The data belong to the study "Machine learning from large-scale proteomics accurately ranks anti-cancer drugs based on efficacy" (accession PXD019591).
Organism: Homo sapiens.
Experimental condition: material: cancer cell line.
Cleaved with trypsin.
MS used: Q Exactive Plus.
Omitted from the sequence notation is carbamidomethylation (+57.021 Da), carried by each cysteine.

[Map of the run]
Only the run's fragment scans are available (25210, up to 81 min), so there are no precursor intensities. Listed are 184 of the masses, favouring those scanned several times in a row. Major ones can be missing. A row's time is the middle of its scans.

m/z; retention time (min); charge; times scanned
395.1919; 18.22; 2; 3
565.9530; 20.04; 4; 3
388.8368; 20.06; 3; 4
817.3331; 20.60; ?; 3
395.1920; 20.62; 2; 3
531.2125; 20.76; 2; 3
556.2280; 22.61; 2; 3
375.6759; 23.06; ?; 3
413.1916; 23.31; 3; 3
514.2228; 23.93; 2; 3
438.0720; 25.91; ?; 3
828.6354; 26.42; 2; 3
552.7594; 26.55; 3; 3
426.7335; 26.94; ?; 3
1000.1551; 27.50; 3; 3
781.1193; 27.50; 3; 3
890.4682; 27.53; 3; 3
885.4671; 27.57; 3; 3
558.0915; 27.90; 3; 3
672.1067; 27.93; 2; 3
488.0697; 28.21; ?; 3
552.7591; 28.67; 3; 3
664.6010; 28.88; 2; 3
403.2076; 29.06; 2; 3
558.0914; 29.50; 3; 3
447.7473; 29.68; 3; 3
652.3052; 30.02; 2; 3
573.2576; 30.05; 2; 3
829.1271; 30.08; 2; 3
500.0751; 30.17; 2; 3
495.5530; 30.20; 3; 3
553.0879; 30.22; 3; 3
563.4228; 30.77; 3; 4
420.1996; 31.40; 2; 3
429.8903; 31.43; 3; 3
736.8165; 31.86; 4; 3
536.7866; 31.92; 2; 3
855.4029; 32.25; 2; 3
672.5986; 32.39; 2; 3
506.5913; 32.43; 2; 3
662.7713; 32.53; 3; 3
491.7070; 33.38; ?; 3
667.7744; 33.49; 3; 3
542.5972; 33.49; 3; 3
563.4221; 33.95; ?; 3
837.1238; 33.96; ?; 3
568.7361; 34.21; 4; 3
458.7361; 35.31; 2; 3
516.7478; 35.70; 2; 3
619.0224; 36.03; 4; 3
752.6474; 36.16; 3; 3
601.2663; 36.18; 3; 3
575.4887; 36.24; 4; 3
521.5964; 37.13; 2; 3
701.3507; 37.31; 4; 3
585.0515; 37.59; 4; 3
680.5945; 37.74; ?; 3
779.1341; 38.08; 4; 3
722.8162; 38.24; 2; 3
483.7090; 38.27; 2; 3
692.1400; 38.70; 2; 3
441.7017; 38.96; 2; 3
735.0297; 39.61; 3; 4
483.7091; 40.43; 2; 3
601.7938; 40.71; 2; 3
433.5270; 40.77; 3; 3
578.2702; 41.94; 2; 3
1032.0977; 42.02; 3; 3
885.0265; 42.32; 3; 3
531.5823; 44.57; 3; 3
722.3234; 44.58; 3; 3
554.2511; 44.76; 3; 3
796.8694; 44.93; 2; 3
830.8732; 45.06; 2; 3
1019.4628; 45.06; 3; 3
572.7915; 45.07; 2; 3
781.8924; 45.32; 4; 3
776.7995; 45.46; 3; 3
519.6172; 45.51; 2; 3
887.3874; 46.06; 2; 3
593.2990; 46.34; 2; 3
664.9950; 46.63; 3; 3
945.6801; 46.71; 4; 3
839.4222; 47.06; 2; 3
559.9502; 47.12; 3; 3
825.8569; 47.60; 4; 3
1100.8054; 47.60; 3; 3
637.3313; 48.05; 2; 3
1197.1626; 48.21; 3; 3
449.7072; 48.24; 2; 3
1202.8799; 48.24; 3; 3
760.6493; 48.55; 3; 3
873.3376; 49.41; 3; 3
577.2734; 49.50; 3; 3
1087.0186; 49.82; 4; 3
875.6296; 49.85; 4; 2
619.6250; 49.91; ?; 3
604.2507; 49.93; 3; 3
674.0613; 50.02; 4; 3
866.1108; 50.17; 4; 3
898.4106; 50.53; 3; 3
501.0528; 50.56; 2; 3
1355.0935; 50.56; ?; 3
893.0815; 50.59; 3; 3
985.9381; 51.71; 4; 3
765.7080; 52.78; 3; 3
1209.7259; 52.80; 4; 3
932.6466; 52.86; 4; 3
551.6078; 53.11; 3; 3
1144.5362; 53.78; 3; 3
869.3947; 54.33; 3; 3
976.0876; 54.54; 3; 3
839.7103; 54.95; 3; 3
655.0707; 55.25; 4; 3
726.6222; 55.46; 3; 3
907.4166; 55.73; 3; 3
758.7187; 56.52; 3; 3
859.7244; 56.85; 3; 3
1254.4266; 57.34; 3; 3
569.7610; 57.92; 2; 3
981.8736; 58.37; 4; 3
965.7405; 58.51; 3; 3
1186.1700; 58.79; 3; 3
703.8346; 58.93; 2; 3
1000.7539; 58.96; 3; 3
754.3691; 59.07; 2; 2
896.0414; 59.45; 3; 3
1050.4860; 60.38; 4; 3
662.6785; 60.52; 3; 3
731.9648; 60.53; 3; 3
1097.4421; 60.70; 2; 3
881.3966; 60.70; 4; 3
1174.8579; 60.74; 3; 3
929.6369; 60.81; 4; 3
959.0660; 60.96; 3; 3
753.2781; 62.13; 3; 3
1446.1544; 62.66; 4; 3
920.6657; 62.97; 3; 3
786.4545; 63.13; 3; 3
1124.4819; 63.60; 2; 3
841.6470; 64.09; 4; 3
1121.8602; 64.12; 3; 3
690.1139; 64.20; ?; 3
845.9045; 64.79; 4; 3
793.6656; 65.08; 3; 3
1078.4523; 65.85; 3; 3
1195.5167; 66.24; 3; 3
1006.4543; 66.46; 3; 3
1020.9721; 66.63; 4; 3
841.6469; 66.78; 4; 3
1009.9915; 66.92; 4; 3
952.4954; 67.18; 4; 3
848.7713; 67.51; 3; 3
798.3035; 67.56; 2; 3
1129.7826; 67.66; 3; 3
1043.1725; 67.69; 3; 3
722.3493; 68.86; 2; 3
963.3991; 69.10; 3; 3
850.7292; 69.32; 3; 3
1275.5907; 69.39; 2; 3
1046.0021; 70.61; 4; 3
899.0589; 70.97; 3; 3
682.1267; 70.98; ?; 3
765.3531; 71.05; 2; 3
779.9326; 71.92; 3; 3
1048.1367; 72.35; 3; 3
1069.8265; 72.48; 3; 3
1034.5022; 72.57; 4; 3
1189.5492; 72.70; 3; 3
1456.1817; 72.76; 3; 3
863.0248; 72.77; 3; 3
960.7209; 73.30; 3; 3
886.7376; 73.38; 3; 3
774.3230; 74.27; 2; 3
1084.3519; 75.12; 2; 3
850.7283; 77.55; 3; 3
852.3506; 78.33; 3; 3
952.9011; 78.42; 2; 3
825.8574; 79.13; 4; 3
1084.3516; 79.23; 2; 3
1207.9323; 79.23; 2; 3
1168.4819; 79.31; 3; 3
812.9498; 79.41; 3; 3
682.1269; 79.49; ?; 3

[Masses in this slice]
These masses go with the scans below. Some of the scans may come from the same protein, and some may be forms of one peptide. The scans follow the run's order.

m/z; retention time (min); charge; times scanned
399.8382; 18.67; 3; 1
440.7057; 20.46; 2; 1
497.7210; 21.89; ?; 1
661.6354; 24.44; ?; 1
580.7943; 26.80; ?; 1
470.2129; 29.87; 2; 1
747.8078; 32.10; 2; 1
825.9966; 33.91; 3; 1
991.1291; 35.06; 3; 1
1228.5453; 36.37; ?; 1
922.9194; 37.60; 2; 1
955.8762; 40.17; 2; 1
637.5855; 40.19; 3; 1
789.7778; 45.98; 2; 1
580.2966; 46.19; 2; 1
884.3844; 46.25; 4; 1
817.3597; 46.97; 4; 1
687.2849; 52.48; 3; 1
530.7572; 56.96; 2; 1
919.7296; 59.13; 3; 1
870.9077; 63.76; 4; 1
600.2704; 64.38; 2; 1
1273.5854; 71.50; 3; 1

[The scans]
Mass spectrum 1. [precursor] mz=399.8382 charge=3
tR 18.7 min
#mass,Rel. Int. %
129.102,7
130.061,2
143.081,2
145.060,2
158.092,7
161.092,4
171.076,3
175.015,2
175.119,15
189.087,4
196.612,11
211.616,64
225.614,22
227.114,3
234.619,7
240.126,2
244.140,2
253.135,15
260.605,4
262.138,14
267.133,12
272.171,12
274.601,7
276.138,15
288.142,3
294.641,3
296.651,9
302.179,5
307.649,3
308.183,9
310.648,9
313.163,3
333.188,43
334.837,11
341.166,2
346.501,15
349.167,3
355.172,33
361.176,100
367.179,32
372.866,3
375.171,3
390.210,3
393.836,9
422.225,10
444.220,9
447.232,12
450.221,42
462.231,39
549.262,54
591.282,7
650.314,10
Call: SRS(+79.97)HTSEGTR
Assignment confidence: fairly high
Close rivals: n/a
Source protein: Protein NDRG1 (NDRG1, Q92597)
Annotated peaks:
175.119 → y1
333.188 → y3
462.231 → y4
549.262 → y5
650.314 → y6
244.140 → b2
274.601 → b4++
158.092 → y1-NH3
444.220 → y4-H2O
227.114 → b2-NH3
313.163 → b3-H3PO4
450.221 → b4-H3PO4
225.614 → b4-H3PO4++
276.138 → b5-H3PO4++
367.179 → p-H3PO4+++
393.836 → p-H2O+++
161.092 → int(TS-CO)
171.076 → int(TS-H2O)
189.087 → int(TS)

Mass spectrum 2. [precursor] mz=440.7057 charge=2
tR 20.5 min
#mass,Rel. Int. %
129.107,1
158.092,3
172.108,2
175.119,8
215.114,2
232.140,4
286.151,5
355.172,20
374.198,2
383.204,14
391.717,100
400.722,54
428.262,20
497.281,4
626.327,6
Call: RES(+79.97)PVGR
Assignment confidence: high
Close rivals: n/a
Source protein: Periphilin-1 (PPHLN1, Q8NEY8)
Annotated peaks:
175.119 → y1
232.140 → y2
428.262 → y4
286.151 → b2
158.092 → y1-NH3
215.114 → y2-NH3
497.281 → y5-H3PO4
626.327 → y6-H3PO4
355.172 → b3-H3PO4
391.717 → p-H3PO4++

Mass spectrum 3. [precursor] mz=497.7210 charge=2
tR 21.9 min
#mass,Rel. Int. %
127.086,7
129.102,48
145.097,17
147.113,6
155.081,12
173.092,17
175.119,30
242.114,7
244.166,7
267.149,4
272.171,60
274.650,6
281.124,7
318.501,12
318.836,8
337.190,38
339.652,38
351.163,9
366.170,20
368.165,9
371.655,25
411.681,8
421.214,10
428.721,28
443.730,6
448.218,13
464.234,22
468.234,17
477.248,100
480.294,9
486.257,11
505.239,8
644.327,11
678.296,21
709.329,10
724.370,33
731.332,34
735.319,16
Call: ATSGPQT(+79.97)PR
Assignment confidence: high
Close rivals: n/a
Source protein: Ras-related protein Rab-44 (RAB44, Q7Z6P3)
Annotated peaks:
175.119 → y1
272.171 → y2
678.296 → y5
339.652 → y5++
735.319 → y6
368.165 → y6++
411.681 → y7++
173.092 → b2
724.370 → y7-H3PO4
155.081 → b2-H2O
242.114 → b3-H2O
145.097 → a2

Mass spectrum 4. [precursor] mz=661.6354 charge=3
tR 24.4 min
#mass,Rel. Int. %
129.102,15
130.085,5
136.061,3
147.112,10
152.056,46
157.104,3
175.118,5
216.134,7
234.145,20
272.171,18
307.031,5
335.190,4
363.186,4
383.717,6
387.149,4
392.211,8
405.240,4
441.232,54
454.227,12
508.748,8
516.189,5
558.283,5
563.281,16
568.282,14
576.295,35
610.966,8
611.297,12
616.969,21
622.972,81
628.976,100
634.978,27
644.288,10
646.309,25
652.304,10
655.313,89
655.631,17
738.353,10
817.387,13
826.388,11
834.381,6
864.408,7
Call: RVQRPEDAS(+79.97)GGSSPSGTSK
Assignment confidence: medium
Close rivals: RVQRPEDASGGSS(+79.97)PSGTSK (very low)
Source protein: Ena/VASP-like protein (EVL, Q9UI08)
Annotated peaks under the best match:
147.112 → y1
234.145 → y2
335.190 → y3
392.211 → y4
576.295 → y6
864.408 → y10
383.717 → b6++
441.232 → b7++
129.102 → y1-H2O
130.085 → y1-NH3
216.134 → y2-H2O
558.283 → y6-H2O
646.309 → y7-NH3
568.282 → b11-H3PO4++
655.313 → b13-H3PO4++
826.388 → b17-H3PO4++
628.976 → p-H3PO4+++
655.631 → p-H2O+++

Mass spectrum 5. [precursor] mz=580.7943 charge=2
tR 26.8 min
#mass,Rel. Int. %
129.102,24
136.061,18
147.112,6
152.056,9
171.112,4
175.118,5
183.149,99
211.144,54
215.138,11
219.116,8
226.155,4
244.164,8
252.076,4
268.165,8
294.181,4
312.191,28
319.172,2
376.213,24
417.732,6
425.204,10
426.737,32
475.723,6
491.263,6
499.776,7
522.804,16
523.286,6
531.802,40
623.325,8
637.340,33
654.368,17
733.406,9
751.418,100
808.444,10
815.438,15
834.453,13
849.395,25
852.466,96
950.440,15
Call: PITPPRNS(+79.97)AK
Assignment confidence: medium
Close rivals: n/a
Annotated peaks:
147.112 → y1
849.395 → y7
425.204 → y7++
950.440 → y8
475.723 → y8++
211.144 → b2
312.191 → b3
129.102 → y1-H2O
654.368 → y6-H3PO4
751.418 → y7-H3PO4
376.213 → y7-H3PO4++
852.466 → y8-H3PO4
426.737 → y8-H3PO4++
294.181 → b3-H2O
183.149 → a2
531.802 → p-H3PO4++
215.138 → int(IT)

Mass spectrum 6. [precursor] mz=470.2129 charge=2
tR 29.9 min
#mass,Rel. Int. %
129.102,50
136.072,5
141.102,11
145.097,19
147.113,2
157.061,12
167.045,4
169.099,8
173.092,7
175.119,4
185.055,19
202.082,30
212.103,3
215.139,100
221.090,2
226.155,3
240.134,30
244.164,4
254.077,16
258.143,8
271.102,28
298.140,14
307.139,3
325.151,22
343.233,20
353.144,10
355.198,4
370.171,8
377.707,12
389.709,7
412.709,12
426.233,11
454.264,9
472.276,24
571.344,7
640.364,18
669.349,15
Call: SNS(+79.97)VEKPV
Assignment confidence: high
Close rivals: n/a
Source protein: Ena/VASP-like protein (EVL, Q9UI08)
Annotated peaks:
215.139 → y2
343.233 → y3
472.276 → y4
571.344 → y5
202.082 → b2
454.264 → y4-H2O
640.364 → y6-H3PO4
377.707 → y7-H3PO4++
185.055 → b2-NH3
271.102 → b3-H3PO4
370.171 → b4-H3PO4
226.155 → int(KP)
240.134 → int(EK-H2O)
258.143 → int(EK)
355.198 → int(EKP)

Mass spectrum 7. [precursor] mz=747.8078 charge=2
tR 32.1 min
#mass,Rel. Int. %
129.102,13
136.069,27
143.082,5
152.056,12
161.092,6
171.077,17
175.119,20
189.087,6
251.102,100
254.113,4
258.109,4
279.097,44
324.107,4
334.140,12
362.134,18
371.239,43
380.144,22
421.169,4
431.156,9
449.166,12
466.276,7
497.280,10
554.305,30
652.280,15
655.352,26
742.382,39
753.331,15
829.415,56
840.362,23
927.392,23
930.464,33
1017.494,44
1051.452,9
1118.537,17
Call: DYTSTSSTGGS(+79.97)PVR
Assignment confidence: high
Close rivals: n/a
Source protein: E3 ubiquitin-protein ligase RBBP6 (RBBP6, Q7Z6E9)
Annotated peaks:
175.119 → y1
371.239 → y3
652.280 → y6
753.331 → y7
840.362 → y8
927.392 → y9
279.097 → b2
380.144 → b3
497.280 → y5-H3PO4
554.305 → y6-H3PO4
655.352 → y7-H3PO4
742.382 → y8-H3PO4
829.415 → y9-H3PO4
930.464 → y10-H3PO4
1017.494 → y11-H3PO4
1118.537 → y12-H3PO4
362.134 → b3-H2O
449.166 → b4-H2O
251.102 → a2
161.092 → int(TS-CO)
171.077 → int(TS-H2O)
189.087 → int(TS)

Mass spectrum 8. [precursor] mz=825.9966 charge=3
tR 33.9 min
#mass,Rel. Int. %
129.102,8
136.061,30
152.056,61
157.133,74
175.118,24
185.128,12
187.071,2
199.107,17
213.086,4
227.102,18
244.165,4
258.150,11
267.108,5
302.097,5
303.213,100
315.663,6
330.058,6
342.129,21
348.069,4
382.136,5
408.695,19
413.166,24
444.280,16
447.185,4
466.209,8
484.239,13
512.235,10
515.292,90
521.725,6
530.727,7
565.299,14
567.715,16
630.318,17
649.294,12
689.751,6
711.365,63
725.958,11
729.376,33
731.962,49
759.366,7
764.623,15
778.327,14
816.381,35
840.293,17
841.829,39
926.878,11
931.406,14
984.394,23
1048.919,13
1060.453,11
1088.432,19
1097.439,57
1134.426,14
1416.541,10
Call: AIPEDAVHEDS(+79.97)GDEDGEDPDKR
Assignment confidence: high
Close rivals: n/a
Source protein: Histone deacetylase 2 (HDAC2, Q92769)
Annotated peaks:
175.118 → y1
303.213 → y2
515.292 → y4
258.150 → y4++
630.318 → y5
315.663 → y5++
759.366 → y6
816.381 → y7
408.695 → y7++
931.406 → y8
466.209 → y8++
1060.453 → y9
530.727 → y9++
764.623 → y20+++
185.128 → b2
521.725 → y9-H2O++
841.829 → y15-H3PO4++
926.878 → y17-H3PO4++
984.394 → y18-H3PO4++
1048.919 → y19-H3PO4++
1097.439 → y20-H3PO4++
157.133 → a2
187.071 → int(DA)
199.107 → int(PE-CO)
213.086 → int(DP)
227.102 → int(PE)
267.108 → int(HE)
302.097 → int(GDE)
342.129 → int(PED)
382.136 → int(HED)
413.166 → int(PEDA)
512.235 → int(PEDAV)
649.294 → int(PEDAVH)

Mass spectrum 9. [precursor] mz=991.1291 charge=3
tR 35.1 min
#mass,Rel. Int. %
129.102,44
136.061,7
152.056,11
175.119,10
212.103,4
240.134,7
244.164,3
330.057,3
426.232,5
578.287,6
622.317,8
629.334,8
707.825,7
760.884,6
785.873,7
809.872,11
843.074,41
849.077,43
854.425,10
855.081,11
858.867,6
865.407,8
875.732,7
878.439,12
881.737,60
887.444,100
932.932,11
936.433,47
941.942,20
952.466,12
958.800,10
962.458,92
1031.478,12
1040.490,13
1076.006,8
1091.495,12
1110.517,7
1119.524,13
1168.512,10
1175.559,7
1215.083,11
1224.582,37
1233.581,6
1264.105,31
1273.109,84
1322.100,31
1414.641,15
Call: AEKPPLSASS(+79.97)PQQRPPEPETGESAGTSR
Assignment confidence: medium
Close rivals: AEKPPLSAS(+79.97)SPQQRPPEPETGESAGTSR (very low)
Source protein: TSC22 domain family protein 4 (TSC22D4, Q9Y3Q8)
Annotated peaks under the best match:
175.119 → y1
578.287 → y6
865.407 → y9
1091.495 → y11
1414.641 → y14
707.825 → y14++
785.873 → y15++
962.458 → y18++
1168.512 → y22++
1322.100 → y25++
881.737 → y25+++
426.232 → b4
1040.490 → y20-H3PO4++
1076.006 → y21-H3PO4++
1119.524 → y22-H3PO4++
1224.582 → y24-H3PO4++
1273.109 → y25-H3PO4++

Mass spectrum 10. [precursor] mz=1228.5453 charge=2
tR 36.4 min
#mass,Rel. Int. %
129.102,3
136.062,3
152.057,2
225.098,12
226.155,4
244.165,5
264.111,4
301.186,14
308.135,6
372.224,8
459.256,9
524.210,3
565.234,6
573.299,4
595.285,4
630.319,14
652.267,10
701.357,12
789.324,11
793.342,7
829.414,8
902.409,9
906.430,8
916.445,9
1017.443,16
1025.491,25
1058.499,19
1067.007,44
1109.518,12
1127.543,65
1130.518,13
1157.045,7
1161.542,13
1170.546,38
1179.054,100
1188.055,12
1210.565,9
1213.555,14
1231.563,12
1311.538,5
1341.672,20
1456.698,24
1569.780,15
Call: SHT(+79.97)SEGAHLDITPNSGAAGNSAGPK
Assignment confidence: low
Close rivals: SHTS(+79.97)EGAHLDITPNSGAAGNSAGPK (very low); S(+79.97)HTSEGAHLDITPNSGAAGNSAGPK (very low)
Source protein: Protein NDRG1 (NDRG1, Q92597)
Annotated peaks under the best match:
244.165 → y2
301.186 → y3
372.224 → y4
459.256 → y5
573.299 → y6
630.319 → y7
701.357 → y8
829.414 → y10
916.445 → y11
1127.543 → y13
1341.672 → y15
1456.698 → y16
1569.780 → y17
225.098 → b2
129.102 → y1-H2O
226.155 → y2-H2O
308.135 → b3-H3PO4
524.210 → b5-H3PO4
652.267 → b7-H3PO4
789.324 → b8-H3PO4
902.409 → b9-H3PO4
1017.443 → b10-H3PO4
1130.518 → b11-H3PO4
1231.563 → b12-H3PO4
1311.538 → b12-H2O

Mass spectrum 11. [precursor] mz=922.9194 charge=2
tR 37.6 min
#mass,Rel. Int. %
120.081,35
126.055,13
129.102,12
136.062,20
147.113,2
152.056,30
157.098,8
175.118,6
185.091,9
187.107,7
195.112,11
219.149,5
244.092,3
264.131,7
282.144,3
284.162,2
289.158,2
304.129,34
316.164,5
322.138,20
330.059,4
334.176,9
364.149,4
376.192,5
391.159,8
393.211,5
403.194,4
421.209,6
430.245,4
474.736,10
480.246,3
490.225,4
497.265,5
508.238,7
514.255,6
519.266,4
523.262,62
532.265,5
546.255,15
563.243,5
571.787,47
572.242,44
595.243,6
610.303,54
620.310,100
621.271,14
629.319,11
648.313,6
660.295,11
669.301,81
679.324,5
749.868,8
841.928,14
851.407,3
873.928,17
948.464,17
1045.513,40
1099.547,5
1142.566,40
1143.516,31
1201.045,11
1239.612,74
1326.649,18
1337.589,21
Call: SSFVSPPPPTAS(+79.97)PHSNR
Assignment confidence: high
Close rivals: n/a
Source protein: Interferon regulatory factor 2-binding protein 2 (IRF2BP2, Q7Z5L9)
Annotated peaks:
175.118 → y1
289.158 → y2
376.192 → y3
610.303 → y5
572.242 → y10++
1337.589 → y12
669.301 → y12++
322.138 → b3
421.209 → b4
508.238 → b5
679.324 → y6-H3PO4
851.407 → y8-H3PO4
948.464 → y9-H3PO4
474.736 → y9-H3PO4++
1045.513 → y10-H3PO4
523.262 → y10-H3PO4++
563.243 → y10-H2O++
1142.566 → y11-H3PO4
571.787 → y11-H3PO4++
1239.612 → y12-H3PO4
620.310 → y12-H3PO4++
660.295 → y12-H2O++
1326.649 → y13-H3PO4
304.129 → b3-H2O
403.194 → b4-H2O
490.225 → b5-H2O
393.211 → a4
480.246 → a5
873.928 → p-H3PO4++
157.098 → int(SP-CO)
185.091 → int(SP)
187.107 → int(VS)
195.112 → int(PP)
264.131 → int(SPP-H2O)
282.144 → int(SPP)
284.162 → int(VSP)
316.164 → int(SFV-H2O)
334.176 → int(SFV)
120.081 → imm. F

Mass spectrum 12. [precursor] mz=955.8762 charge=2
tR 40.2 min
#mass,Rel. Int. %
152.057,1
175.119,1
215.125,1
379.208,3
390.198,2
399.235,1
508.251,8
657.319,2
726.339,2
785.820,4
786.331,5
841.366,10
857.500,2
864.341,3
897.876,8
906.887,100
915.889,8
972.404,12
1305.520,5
Call: IEREES(+79.97)DGEYDEFGR
Assignment confidence: high
Close rivals: n/a
Source protein: Zinc finger Ran-binding domain-containing protein 2 (ZRANB2, O95218)
Annotated peaks:
175.119 → y1
379.208 → y3
508.251 → y4
972.404 → y8
399.235 → b3
657.319 → b5
785.820 → y13-H3PO4++
726.339 → b6-H3PO4
841.366 → b7-H3PO4
1305.520 → b11-H3PO4
906.887 → p-H3PO4++

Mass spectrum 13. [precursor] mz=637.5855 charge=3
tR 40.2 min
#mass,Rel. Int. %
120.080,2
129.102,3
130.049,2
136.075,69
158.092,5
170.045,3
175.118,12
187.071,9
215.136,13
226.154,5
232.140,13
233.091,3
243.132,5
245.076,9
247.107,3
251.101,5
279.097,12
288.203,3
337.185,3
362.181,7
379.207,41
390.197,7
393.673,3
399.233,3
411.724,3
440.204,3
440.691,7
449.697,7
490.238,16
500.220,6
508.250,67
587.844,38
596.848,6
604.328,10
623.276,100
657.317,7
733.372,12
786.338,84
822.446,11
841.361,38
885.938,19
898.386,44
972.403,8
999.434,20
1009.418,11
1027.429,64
The same neutral mass as scan 12, at another charge and at about the same time. The peaks in common include that scan's b3, b5, y1, y3, y4 and y8.
Call: IEREES(+79.97)DGEYDEFGR
Assignment confidence: high
Close rivals: n/a
Source protein: Zinc finger Ran-binding domain-containing protein 2 (ZRANB2, O95218)
Annotated peaks:
175.118 → y1
232.140 → y2
379.207 → y3
508.250 → y4
623.276 → y5
786.338 → y6
393.673 → y6++
972.403 → y8
243.132 → b2
399.233 → b3
657.317 → b5
158.092 → y1-NH3
362.181 → y3-NH3
490.238 → y4-H2O
841.361 → b7-H3PO4
898.386 → b8-H3PO4
449.697 → b8-H3PO4++
1027.429 → b9-H3PO4
215.136 → a2
187.071 → int(GE)
245.076 → int(DE)
251.101 → int(YD-CO)
279.097 → int(YD)
120.080 → imm. F
136.075 → imm. Y

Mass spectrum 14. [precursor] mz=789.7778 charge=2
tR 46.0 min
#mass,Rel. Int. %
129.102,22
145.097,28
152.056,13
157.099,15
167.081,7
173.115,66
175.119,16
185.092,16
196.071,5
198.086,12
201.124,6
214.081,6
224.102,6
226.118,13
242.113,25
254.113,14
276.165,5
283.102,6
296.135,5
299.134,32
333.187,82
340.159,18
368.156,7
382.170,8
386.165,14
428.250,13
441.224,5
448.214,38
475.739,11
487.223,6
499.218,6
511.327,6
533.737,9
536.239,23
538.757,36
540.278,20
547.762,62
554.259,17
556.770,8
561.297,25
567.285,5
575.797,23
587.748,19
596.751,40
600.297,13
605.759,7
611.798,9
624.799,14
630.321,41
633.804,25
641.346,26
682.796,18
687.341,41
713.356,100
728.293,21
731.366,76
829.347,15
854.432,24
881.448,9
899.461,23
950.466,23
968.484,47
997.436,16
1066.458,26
Call: T(+79.97)ASGSS(+79.97)VTS(+79.97)LDGTR
Assignment confidence: low
Close rivals: TAS(+79.97)GSS(+79.97)VTS(+79.97)LDGTR (low); TASGS(+79.97)S(+79.97)VTS(+79.97)LDGTR (very low)
Source protein: Protein NDRG1 (NDRG1, Q92597)
Annotated peaks under the best match:
175.119 → y1
276.165 → y2
333.187 → y3
448.214 → y4
561.297 → y5
728.293 → y6
829.347 → y7
630.321 → y6-H3PO4
731.366 → y7-H3PO4
997.436 → y9-H3PO4
499.218 → y9-H3PO4++
242.113 → b3-H3PO4
299.134 → b4-H3PO4
386.165 → b5-H3PO4

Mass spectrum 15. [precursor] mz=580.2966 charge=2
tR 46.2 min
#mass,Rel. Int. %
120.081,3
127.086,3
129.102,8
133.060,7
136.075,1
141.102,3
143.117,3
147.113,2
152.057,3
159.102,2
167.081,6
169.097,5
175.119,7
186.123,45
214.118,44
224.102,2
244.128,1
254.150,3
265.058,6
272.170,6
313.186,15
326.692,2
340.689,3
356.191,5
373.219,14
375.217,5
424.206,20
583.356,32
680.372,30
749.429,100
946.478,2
Call: NVVPS(+79.97)PLPTR
Assignment confidence: high
Close rivals: n/a
Source protein: Calcium-regulated heat-stable protein 1 (CARHSP1, Q9Y2V2)
Annotated peaks:
175.119 → y1
373.219 → y3
583.356 → y5
424.206 → y7++
946.478 → y8
214.118 → b2
313.186 → b3
356.191 → y3-NH3
326.692 → y6-H3PO4++
749.429 → y7-H3PO4
375.217 → y7-H3PO4++
186.123 → a2
265.058 → int(PS(+79.97))

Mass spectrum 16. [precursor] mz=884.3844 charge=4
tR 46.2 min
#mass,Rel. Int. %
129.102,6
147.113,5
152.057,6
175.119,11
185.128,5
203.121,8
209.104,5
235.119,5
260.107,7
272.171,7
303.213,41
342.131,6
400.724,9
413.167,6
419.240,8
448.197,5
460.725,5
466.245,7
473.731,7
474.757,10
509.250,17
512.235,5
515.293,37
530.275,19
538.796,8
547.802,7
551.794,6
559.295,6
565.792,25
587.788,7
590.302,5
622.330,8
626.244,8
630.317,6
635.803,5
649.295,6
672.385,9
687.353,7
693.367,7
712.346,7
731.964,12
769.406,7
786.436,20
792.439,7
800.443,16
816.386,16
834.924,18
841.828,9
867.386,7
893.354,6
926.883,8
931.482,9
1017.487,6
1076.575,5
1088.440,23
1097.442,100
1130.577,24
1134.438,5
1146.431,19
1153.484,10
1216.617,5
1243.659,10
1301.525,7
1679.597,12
Compared with scan 8, this peptide measures about 1058.54 Da heavier. Recurring here: scan 8's y1, y2, y4, y5 and y7. Shifted by that mass: scan 8's b2 to 1243.659 (b12 here).
Call: LPHAPGVQMQAIPEDAVHEDS(+79.97)GDEDGEDPDKR
Assignment confidence: fairly high
Close rivals: n/a
Source protein: Histone deacetylase 2 (HDAC2, Q92769)
Annotated peaks:
175.119 → y1
303.213 → y2
515.293 → y4
630.317 → y5
816.386 → y7
1146.431 → y20++
419.240 → b4
672.385 → b7
800.443 → b8
400.724 → b8++
931.482 → b9
466.245 → b9++
530.275 → b10++
1130.577 → b11
565.792 → b11++
1243.659 → b12
622.330 → b12++
1301.525 → y12-H3PO4
841.828 → y15-H3PO4++
926.883 → y17-H3PO4++
1097.442 → y20-H3PO4++
185.128 → int(AI)
209.104 → int(HA)
235.119 → int(PH)
260.107 → int(QM)
342.131 → int(PED)
413.167 → int(PEDA)
512.235 → int(PEDAV)
559.295 → int(PHAPGV)
649.295 → int(PEDAVH)

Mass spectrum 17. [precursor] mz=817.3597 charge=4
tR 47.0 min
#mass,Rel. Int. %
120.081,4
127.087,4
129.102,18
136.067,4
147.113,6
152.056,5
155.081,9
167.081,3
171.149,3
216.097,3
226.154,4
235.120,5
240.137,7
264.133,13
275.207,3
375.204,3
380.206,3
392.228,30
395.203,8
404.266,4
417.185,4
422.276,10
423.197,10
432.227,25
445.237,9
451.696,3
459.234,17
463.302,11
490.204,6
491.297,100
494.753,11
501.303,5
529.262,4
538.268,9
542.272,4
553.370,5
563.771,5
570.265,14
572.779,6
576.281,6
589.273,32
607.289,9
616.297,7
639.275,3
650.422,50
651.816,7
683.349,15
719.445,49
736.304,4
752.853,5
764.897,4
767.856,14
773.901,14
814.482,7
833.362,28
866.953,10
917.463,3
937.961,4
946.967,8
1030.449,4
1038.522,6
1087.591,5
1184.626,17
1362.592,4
Call: GPLNS(+79.97)ESSNQS(+79.97)LCSVGSLSDKEVETPEKK
Assignment confidence: very low
Close rivals: GPLNSES(+79.97)SNQS(+79.97)LCSVGSLSDKEVETPEKK (very low); GPLNS(+79.97)ESS(+79.97)NQSLCSVGSLSDKEVETPEKK (very low); GPLNS(+79.97)ES(+79.97)SNQSLCSVGSLSDKEVETPEKK (very low)
Source protein: Serine/threonine-protein kinase tousled-like 2 (TLK2, Q86UE8), if the peptide is right
Annotated peaks under the best match:
147.113 → y1
275.207 → y2
501.303 → y4
1087.591 → y9
773.901 → y14++
866.953 → y16++
946.967 → y17++
155.081 → b2
129.102 → y1-H2O
764.897 → y14-H2O++
937.961 → y17-H2O++
127.087 → a2

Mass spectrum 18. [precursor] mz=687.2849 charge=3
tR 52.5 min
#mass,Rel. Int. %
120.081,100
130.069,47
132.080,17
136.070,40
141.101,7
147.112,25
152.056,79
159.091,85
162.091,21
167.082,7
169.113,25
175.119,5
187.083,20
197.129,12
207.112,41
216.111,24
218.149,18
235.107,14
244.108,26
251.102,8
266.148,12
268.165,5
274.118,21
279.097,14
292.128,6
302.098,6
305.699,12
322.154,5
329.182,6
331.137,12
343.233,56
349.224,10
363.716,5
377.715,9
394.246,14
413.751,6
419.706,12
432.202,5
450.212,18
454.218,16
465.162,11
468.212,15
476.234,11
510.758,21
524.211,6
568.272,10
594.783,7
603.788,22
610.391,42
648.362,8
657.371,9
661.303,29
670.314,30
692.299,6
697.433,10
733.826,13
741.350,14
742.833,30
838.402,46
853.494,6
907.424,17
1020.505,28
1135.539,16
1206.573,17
Call: FSGWYDADLS(+79.97)PAGHEEAK
Assignment confidence: high
Close rivals: n/a
Source protein: Phosphoglycerate mutase 1 (PGAM1, P18669)
Annotated peaks:
147.112 → y1
218.149 → y2
476.234 → y4
670.314 → y6
741.350 → y7
838.402 → y8
419.706 → y8++
235.107 → b2
292.128 → b3
329.182 → y3-H2O
907.424 → y9-H3PO4
454.218 → y9-H3PO4++
1020.505 → y10-H3PO4
510.758 → y10-H3PO4++
1135.539 → y11-H3PO4
568.272 → y11-H3PO4++
1206.573 → y12-H3PO4
603.788 → y12-H3PO4++
661.303 → y13-H3PO4++
742.833 → y14-H3PO4++
274.118 → b3-H2O
207.112 → a2
216.111 → int(GW-CO)
244.108 → int(GW)
251.102 → int(YD-CO)
279.097 → int(YD)
302.098 → int(DAD)
331.137 → int(SGW)
465.162 → int(YDAD)
120.081 → imm. F
159.091 → imm. W

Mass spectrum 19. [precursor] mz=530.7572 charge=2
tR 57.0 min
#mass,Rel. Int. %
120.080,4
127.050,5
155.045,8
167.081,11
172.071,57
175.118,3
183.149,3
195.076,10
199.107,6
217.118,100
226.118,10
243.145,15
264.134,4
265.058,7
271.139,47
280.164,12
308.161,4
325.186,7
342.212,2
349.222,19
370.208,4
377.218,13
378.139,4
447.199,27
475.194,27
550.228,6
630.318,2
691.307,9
Call: GNVVPS(+79.97)PLPT
Assignment confidence: medium
Close rivals: n/a
Source protein: Calcium-regulated heat-stable protein 1 (CARHSP1, Q9Y2V2), if the peptide is right
Annotated peaks:
217.118 → y2
691.307 → y6
172.071 → b2
271.139 → b3
370.208 → b4
199.107 → y2-H2O
155.045 → b2-NH3
243.145 → a3
342.212 → a4
265.058 → int(PS(+79.97))
378.139 → int(S(+79.97)PL)
475.194 → int(PS(+79.97)PL)

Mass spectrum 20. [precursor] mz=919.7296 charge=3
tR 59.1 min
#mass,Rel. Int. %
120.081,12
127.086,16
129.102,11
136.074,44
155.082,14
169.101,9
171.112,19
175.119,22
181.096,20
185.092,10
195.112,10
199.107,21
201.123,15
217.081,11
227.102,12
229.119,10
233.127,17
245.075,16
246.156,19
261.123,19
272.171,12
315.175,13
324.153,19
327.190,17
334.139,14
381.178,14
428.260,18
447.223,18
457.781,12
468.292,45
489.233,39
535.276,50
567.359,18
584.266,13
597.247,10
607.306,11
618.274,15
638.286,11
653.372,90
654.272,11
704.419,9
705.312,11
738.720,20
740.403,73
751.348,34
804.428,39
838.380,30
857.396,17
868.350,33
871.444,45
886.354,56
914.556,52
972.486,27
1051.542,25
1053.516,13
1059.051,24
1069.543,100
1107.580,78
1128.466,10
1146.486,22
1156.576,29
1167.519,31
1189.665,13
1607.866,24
Call: GPPEGSETMPYIDESPTMSPQLS(+79.97)AR
Assignment confidence: high
Close rivals: n/a
Source protein: Active breakpoint cluster region-related protein (ABR, Q12979)
Annotated peaks:
175.119 → y1
246.156 → y2
751.348 → y6
838.380 → y7
1167.519 → y10
584.266 → y10++
155.082 → b2
381.178 → b4
654.272 → b7
886.354 → b9
1146.486 → b11
315.175 → y3-H3PO4
428.260 → y4-H3PO4
653.372 → y6-H3PO4
327.190 → y6-H3PO4++
740.403 → y7-H3PO4
871.444 → y8-H3PO4
972.486 → y9-H3PO4
1069.543 → y10-H3PO4
535.276 → y10-H3PO4++
1156.576 → y11-H3PO4
868.350 → b9-H2O
1128.466 → b11-H2O
127.086 → a2
171.112 → int(PT-CO)
181.096 → int(PT-H2O)
185.092 → int(SP)
195.112 → int(PP)
199.107 → int(PT)
201.123 → int(ID-CO)
217.081 → int(SE)
227.102 → int(PE)
229.119 → int(ID)
233.127 → int(PY-CO)
245.075 → int(DE)
261.123 → int(PY)
324.153 → int(PPE)
489.233 → int(PYID)
597.247 → int(PPEGSE)
618.274 → int(PYIDE)
705.312 → int(PYIDES)
136.074 → imm. Y

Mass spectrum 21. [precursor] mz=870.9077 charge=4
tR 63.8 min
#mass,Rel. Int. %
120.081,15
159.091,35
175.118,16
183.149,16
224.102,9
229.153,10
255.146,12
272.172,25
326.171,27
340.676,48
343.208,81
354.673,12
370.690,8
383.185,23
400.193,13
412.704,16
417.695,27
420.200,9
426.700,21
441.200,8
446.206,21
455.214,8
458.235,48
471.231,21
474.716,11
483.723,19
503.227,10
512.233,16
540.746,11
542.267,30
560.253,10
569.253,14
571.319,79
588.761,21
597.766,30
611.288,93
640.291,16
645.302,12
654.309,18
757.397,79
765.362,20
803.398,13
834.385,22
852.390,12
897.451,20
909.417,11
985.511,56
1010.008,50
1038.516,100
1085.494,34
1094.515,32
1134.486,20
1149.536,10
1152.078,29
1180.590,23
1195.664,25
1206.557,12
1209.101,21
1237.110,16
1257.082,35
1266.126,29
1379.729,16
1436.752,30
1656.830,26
Call: RNEAAS(+79.97)PGSGGGGGGLGPGAHGYGPSPIDLWLDAPR
Assignment confidence: high
Close rivals: n/a
Source protein: Homeobox protein Hox-A10 (HOXA10, P31260)
Annotated peaks:
175.118 → y1
272.172 → y2
343.208 → y3
458.235 → y4
571.319 → y5
757.397 → y6
985.511 → y8
1379.729 → y12
1436.752 → y13
1656.830 → y15
897.451 → y16++
1010.008 → y19++
1038.516 → y20++
1152.078 → y23++
1180.590 → y24++
1209.101 → y25++
1266.126 → y27++
400.193 → b3
471.231 → b4
542.267 → b5
255.146 → y2-NH3
370.690 → y6-NH3++
611.288 → b6-H3PO4
354.673 → b7-H3PO4++
765.362 → b8-H3PO4
383.185 → b8-H3PO4++
852.390 → b9-H3PO4
426.700 → b9-H3PO4++
909.417 → b10-H3PO4
455.214 → b10-H3PO4++
483.723 → b11-H3PO4++
512.233 → b12-H3PO4++
540.746 → b13-H3PO4++
569.253 → b14-H3PO4++
597.766 → b15-H3PO4++
654.309 → b16-H3PO4++
1134.486 → b26-H2O++
1257.082 → b29-H3PO4++
326.171 → int(PID)
420.200 → int(PGAHG)
159.091 → imm. W

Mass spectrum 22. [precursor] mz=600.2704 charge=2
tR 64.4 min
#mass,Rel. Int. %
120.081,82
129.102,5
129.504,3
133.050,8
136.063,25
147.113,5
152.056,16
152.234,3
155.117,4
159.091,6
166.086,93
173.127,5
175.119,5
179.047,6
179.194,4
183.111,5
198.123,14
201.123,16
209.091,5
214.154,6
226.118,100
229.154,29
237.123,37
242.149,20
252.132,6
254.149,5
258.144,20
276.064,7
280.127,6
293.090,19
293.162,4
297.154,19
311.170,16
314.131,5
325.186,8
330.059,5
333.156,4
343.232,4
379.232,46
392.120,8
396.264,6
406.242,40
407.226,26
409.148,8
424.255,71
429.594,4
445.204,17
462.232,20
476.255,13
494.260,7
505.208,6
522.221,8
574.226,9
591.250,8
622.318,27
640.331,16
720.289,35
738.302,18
Call: QIS(+79.97)ISEPQAF
Assignment confidence: high
Close rivals: n/a
Source protein: Ras-related protein Rab-44 (RAB44, Q7Z6P3)
Annotated peaks:
166.086 → y1
237.123 → y2
462.232 → y4
242.149 → b2
409.148 → b3
738.302 → b6
445.204 → y4-NH3
311.170 → b3-H3PO4
392.120 → b3-NH3
424.255 → b4-H3PO4
505.208 → b4-NH3
591.250 → b5-H2O
640.331 → b6-H3PO4
720.289 → b6-H2O
214.154 → a2
173.127 → int(IS-CO)
183.111 → int(IS-H2O)
198.123 → int(PQ-CO)
201.123 → int(IS)
226.118 → int(PQ)
297.154 → int(PQA)
314.131 → int(SEP)
120.081 → imm. F

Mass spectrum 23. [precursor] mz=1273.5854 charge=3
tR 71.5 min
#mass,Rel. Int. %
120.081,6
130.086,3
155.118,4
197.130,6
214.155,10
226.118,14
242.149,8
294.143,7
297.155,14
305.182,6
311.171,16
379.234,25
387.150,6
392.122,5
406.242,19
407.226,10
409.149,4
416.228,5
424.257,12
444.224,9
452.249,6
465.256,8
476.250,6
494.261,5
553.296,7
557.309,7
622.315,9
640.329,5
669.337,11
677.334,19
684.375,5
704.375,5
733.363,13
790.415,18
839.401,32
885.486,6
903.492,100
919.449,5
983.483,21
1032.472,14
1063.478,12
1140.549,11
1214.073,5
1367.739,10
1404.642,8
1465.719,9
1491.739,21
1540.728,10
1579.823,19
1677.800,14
Call: QIS(+79.97)ISEPQAFLFGQEPSSDPDGAPRT(+79.97)PPGVTFSAK
Assignment confidence: fairly high
Close rivals: n/a
Source protein: Ras-related protein Rab-44 (RAB44, Q7Z6P3)
Annotated peaks:
305.182 → y3
452.249 → y4
553.296 → y5
903.492 → y9
669.337 → y12++
1465.719 → y14
733.363 → y14++
1677.800 → y16
839.401 → y16++
1032.472 → y20++
242.149 → b2
409.149 → b3
130.086 → y1-NH3
885.486 → y9-H2O
1367.739 → y14-H3PO4
684.375 → y14-H3PO4++
1579.823 → y16-H3PO4
790.415 → y16-H3PO4++
983.483 → y20-H3PO4++
1140.549 → y23-H3PO4++
1214.073 → y24-H3PO4++
311.171 → b3-H3PO4
392.122 → b3-NH3
424.257 → b4-H3PO4
640.329 → b6-H3PO4
214.155 → a2
226.118 → int(PQ)
297.155 → int(PQA)
387.150 → int(PSSD)
444.224 → int(PQAF)
557.309 → int(PQAFL)
704.375 → int(PQAFLF)
120.081 → imm. F

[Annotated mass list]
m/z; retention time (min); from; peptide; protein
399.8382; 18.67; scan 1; SRS(+79.97)HTSEGTR; NDRG1
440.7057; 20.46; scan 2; RES(+79.97)PVGR; PPHLN1
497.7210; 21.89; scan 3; ATSGPQT(+79.97)PR; RAB44
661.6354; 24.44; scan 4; RVQRPEDAS(+79.97)GGSSPSGTSK (site uncertain); EVL
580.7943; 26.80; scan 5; PITPPRNS(+79.97)AK (uncertain); -
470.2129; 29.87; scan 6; SNS(+79.97)VEKPV; EVL
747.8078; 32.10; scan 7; DYTSTSSTGGS(+79.97)PVR; RBBP6
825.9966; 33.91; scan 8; AIPEDAVHEDS(+79.97)GDEDGEDPDKR; HDAC2
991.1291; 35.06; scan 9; AEKPPLSASS(+79.97)PQQRPPEPETGESAGTSR (site uncertain); TSC22D4
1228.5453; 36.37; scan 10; SHT(+79.97)SEGAHLDITPNSGAAGNSAGPK (site uncertain); NDRG1
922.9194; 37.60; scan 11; SSFVSPPPPTAS(+79.97)PHSNR; IRF2BP2
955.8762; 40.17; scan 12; IEREES(+79.97)DGEYDEFGR; ZRANB2
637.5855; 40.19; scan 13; IEREES(+79.97)DGEYDEFGR; ZRANB2
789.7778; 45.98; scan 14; T(+79.97)ASGSS(+79.97)VTS(+79.97)LDGTR (site uncertain); NDRG1
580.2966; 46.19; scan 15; NVVPS(+79.97)PLPTR; CARHSP1
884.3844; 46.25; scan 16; LPHAPGVQMQAIPEDAVHEDS(+79.97)GDEDGEDPDKR; HDAC2
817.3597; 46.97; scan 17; GPLNS(+79.97)ESSNQS(+79.97)LCSVGSLSDKEVETPEKK (only a guess); TLK2, if the peptide is right
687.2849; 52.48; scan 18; FSGWYDADLS(+79.97)PAGHEEAK; PGAM1
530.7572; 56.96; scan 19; GNVVPS(+79.97)PLPT (uncertain); CARHSP1, if the peptide is right
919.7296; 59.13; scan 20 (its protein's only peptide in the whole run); GPPEGSETMPYIDESPTMSPQLS(+79.97)AR; ABR (rests on one peptide)
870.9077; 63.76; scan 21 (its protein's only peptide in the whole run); RNEAAS(+79.97)PGSGGGGGGLGPGAHGYGPSPIDLWLDAPR; HOXA10 (rests on one peptide)
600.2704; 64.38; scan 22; QIS(+79.97)ISEPQAF; RAB44
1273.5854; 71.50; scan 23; QIS(+79.97)ISEPQAFLFGQEPSSDPDGAPRT(+79.97)PPGVTFSAK; RAB44

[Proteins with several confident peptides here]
- Scans 1, 10 and 14: 3 peptides of Protein NDRG1 (NDRG1, Q92597). These scans cover residues 328-351 and 364-388 of its 394 residues.
- Scans 3, 22 and 23: 3 peptides of Ras-related protein Rab-44 (RAB44, Q7Z6P3). These scans cover residues 397-405 and 409-443 of its 1021 residues.
- Scans 4 and 6: 2 peptides of Ena/VASP-like protein (EVL, Q9UI08). These scans cover residues 234-252 and 329-336 of its 416 residues.
- Scans 8 and 16: 2 peptides of Histone deacetylase 2 (HDAC2, Q92769). These scans cover residues 374-405 of its 488 residues.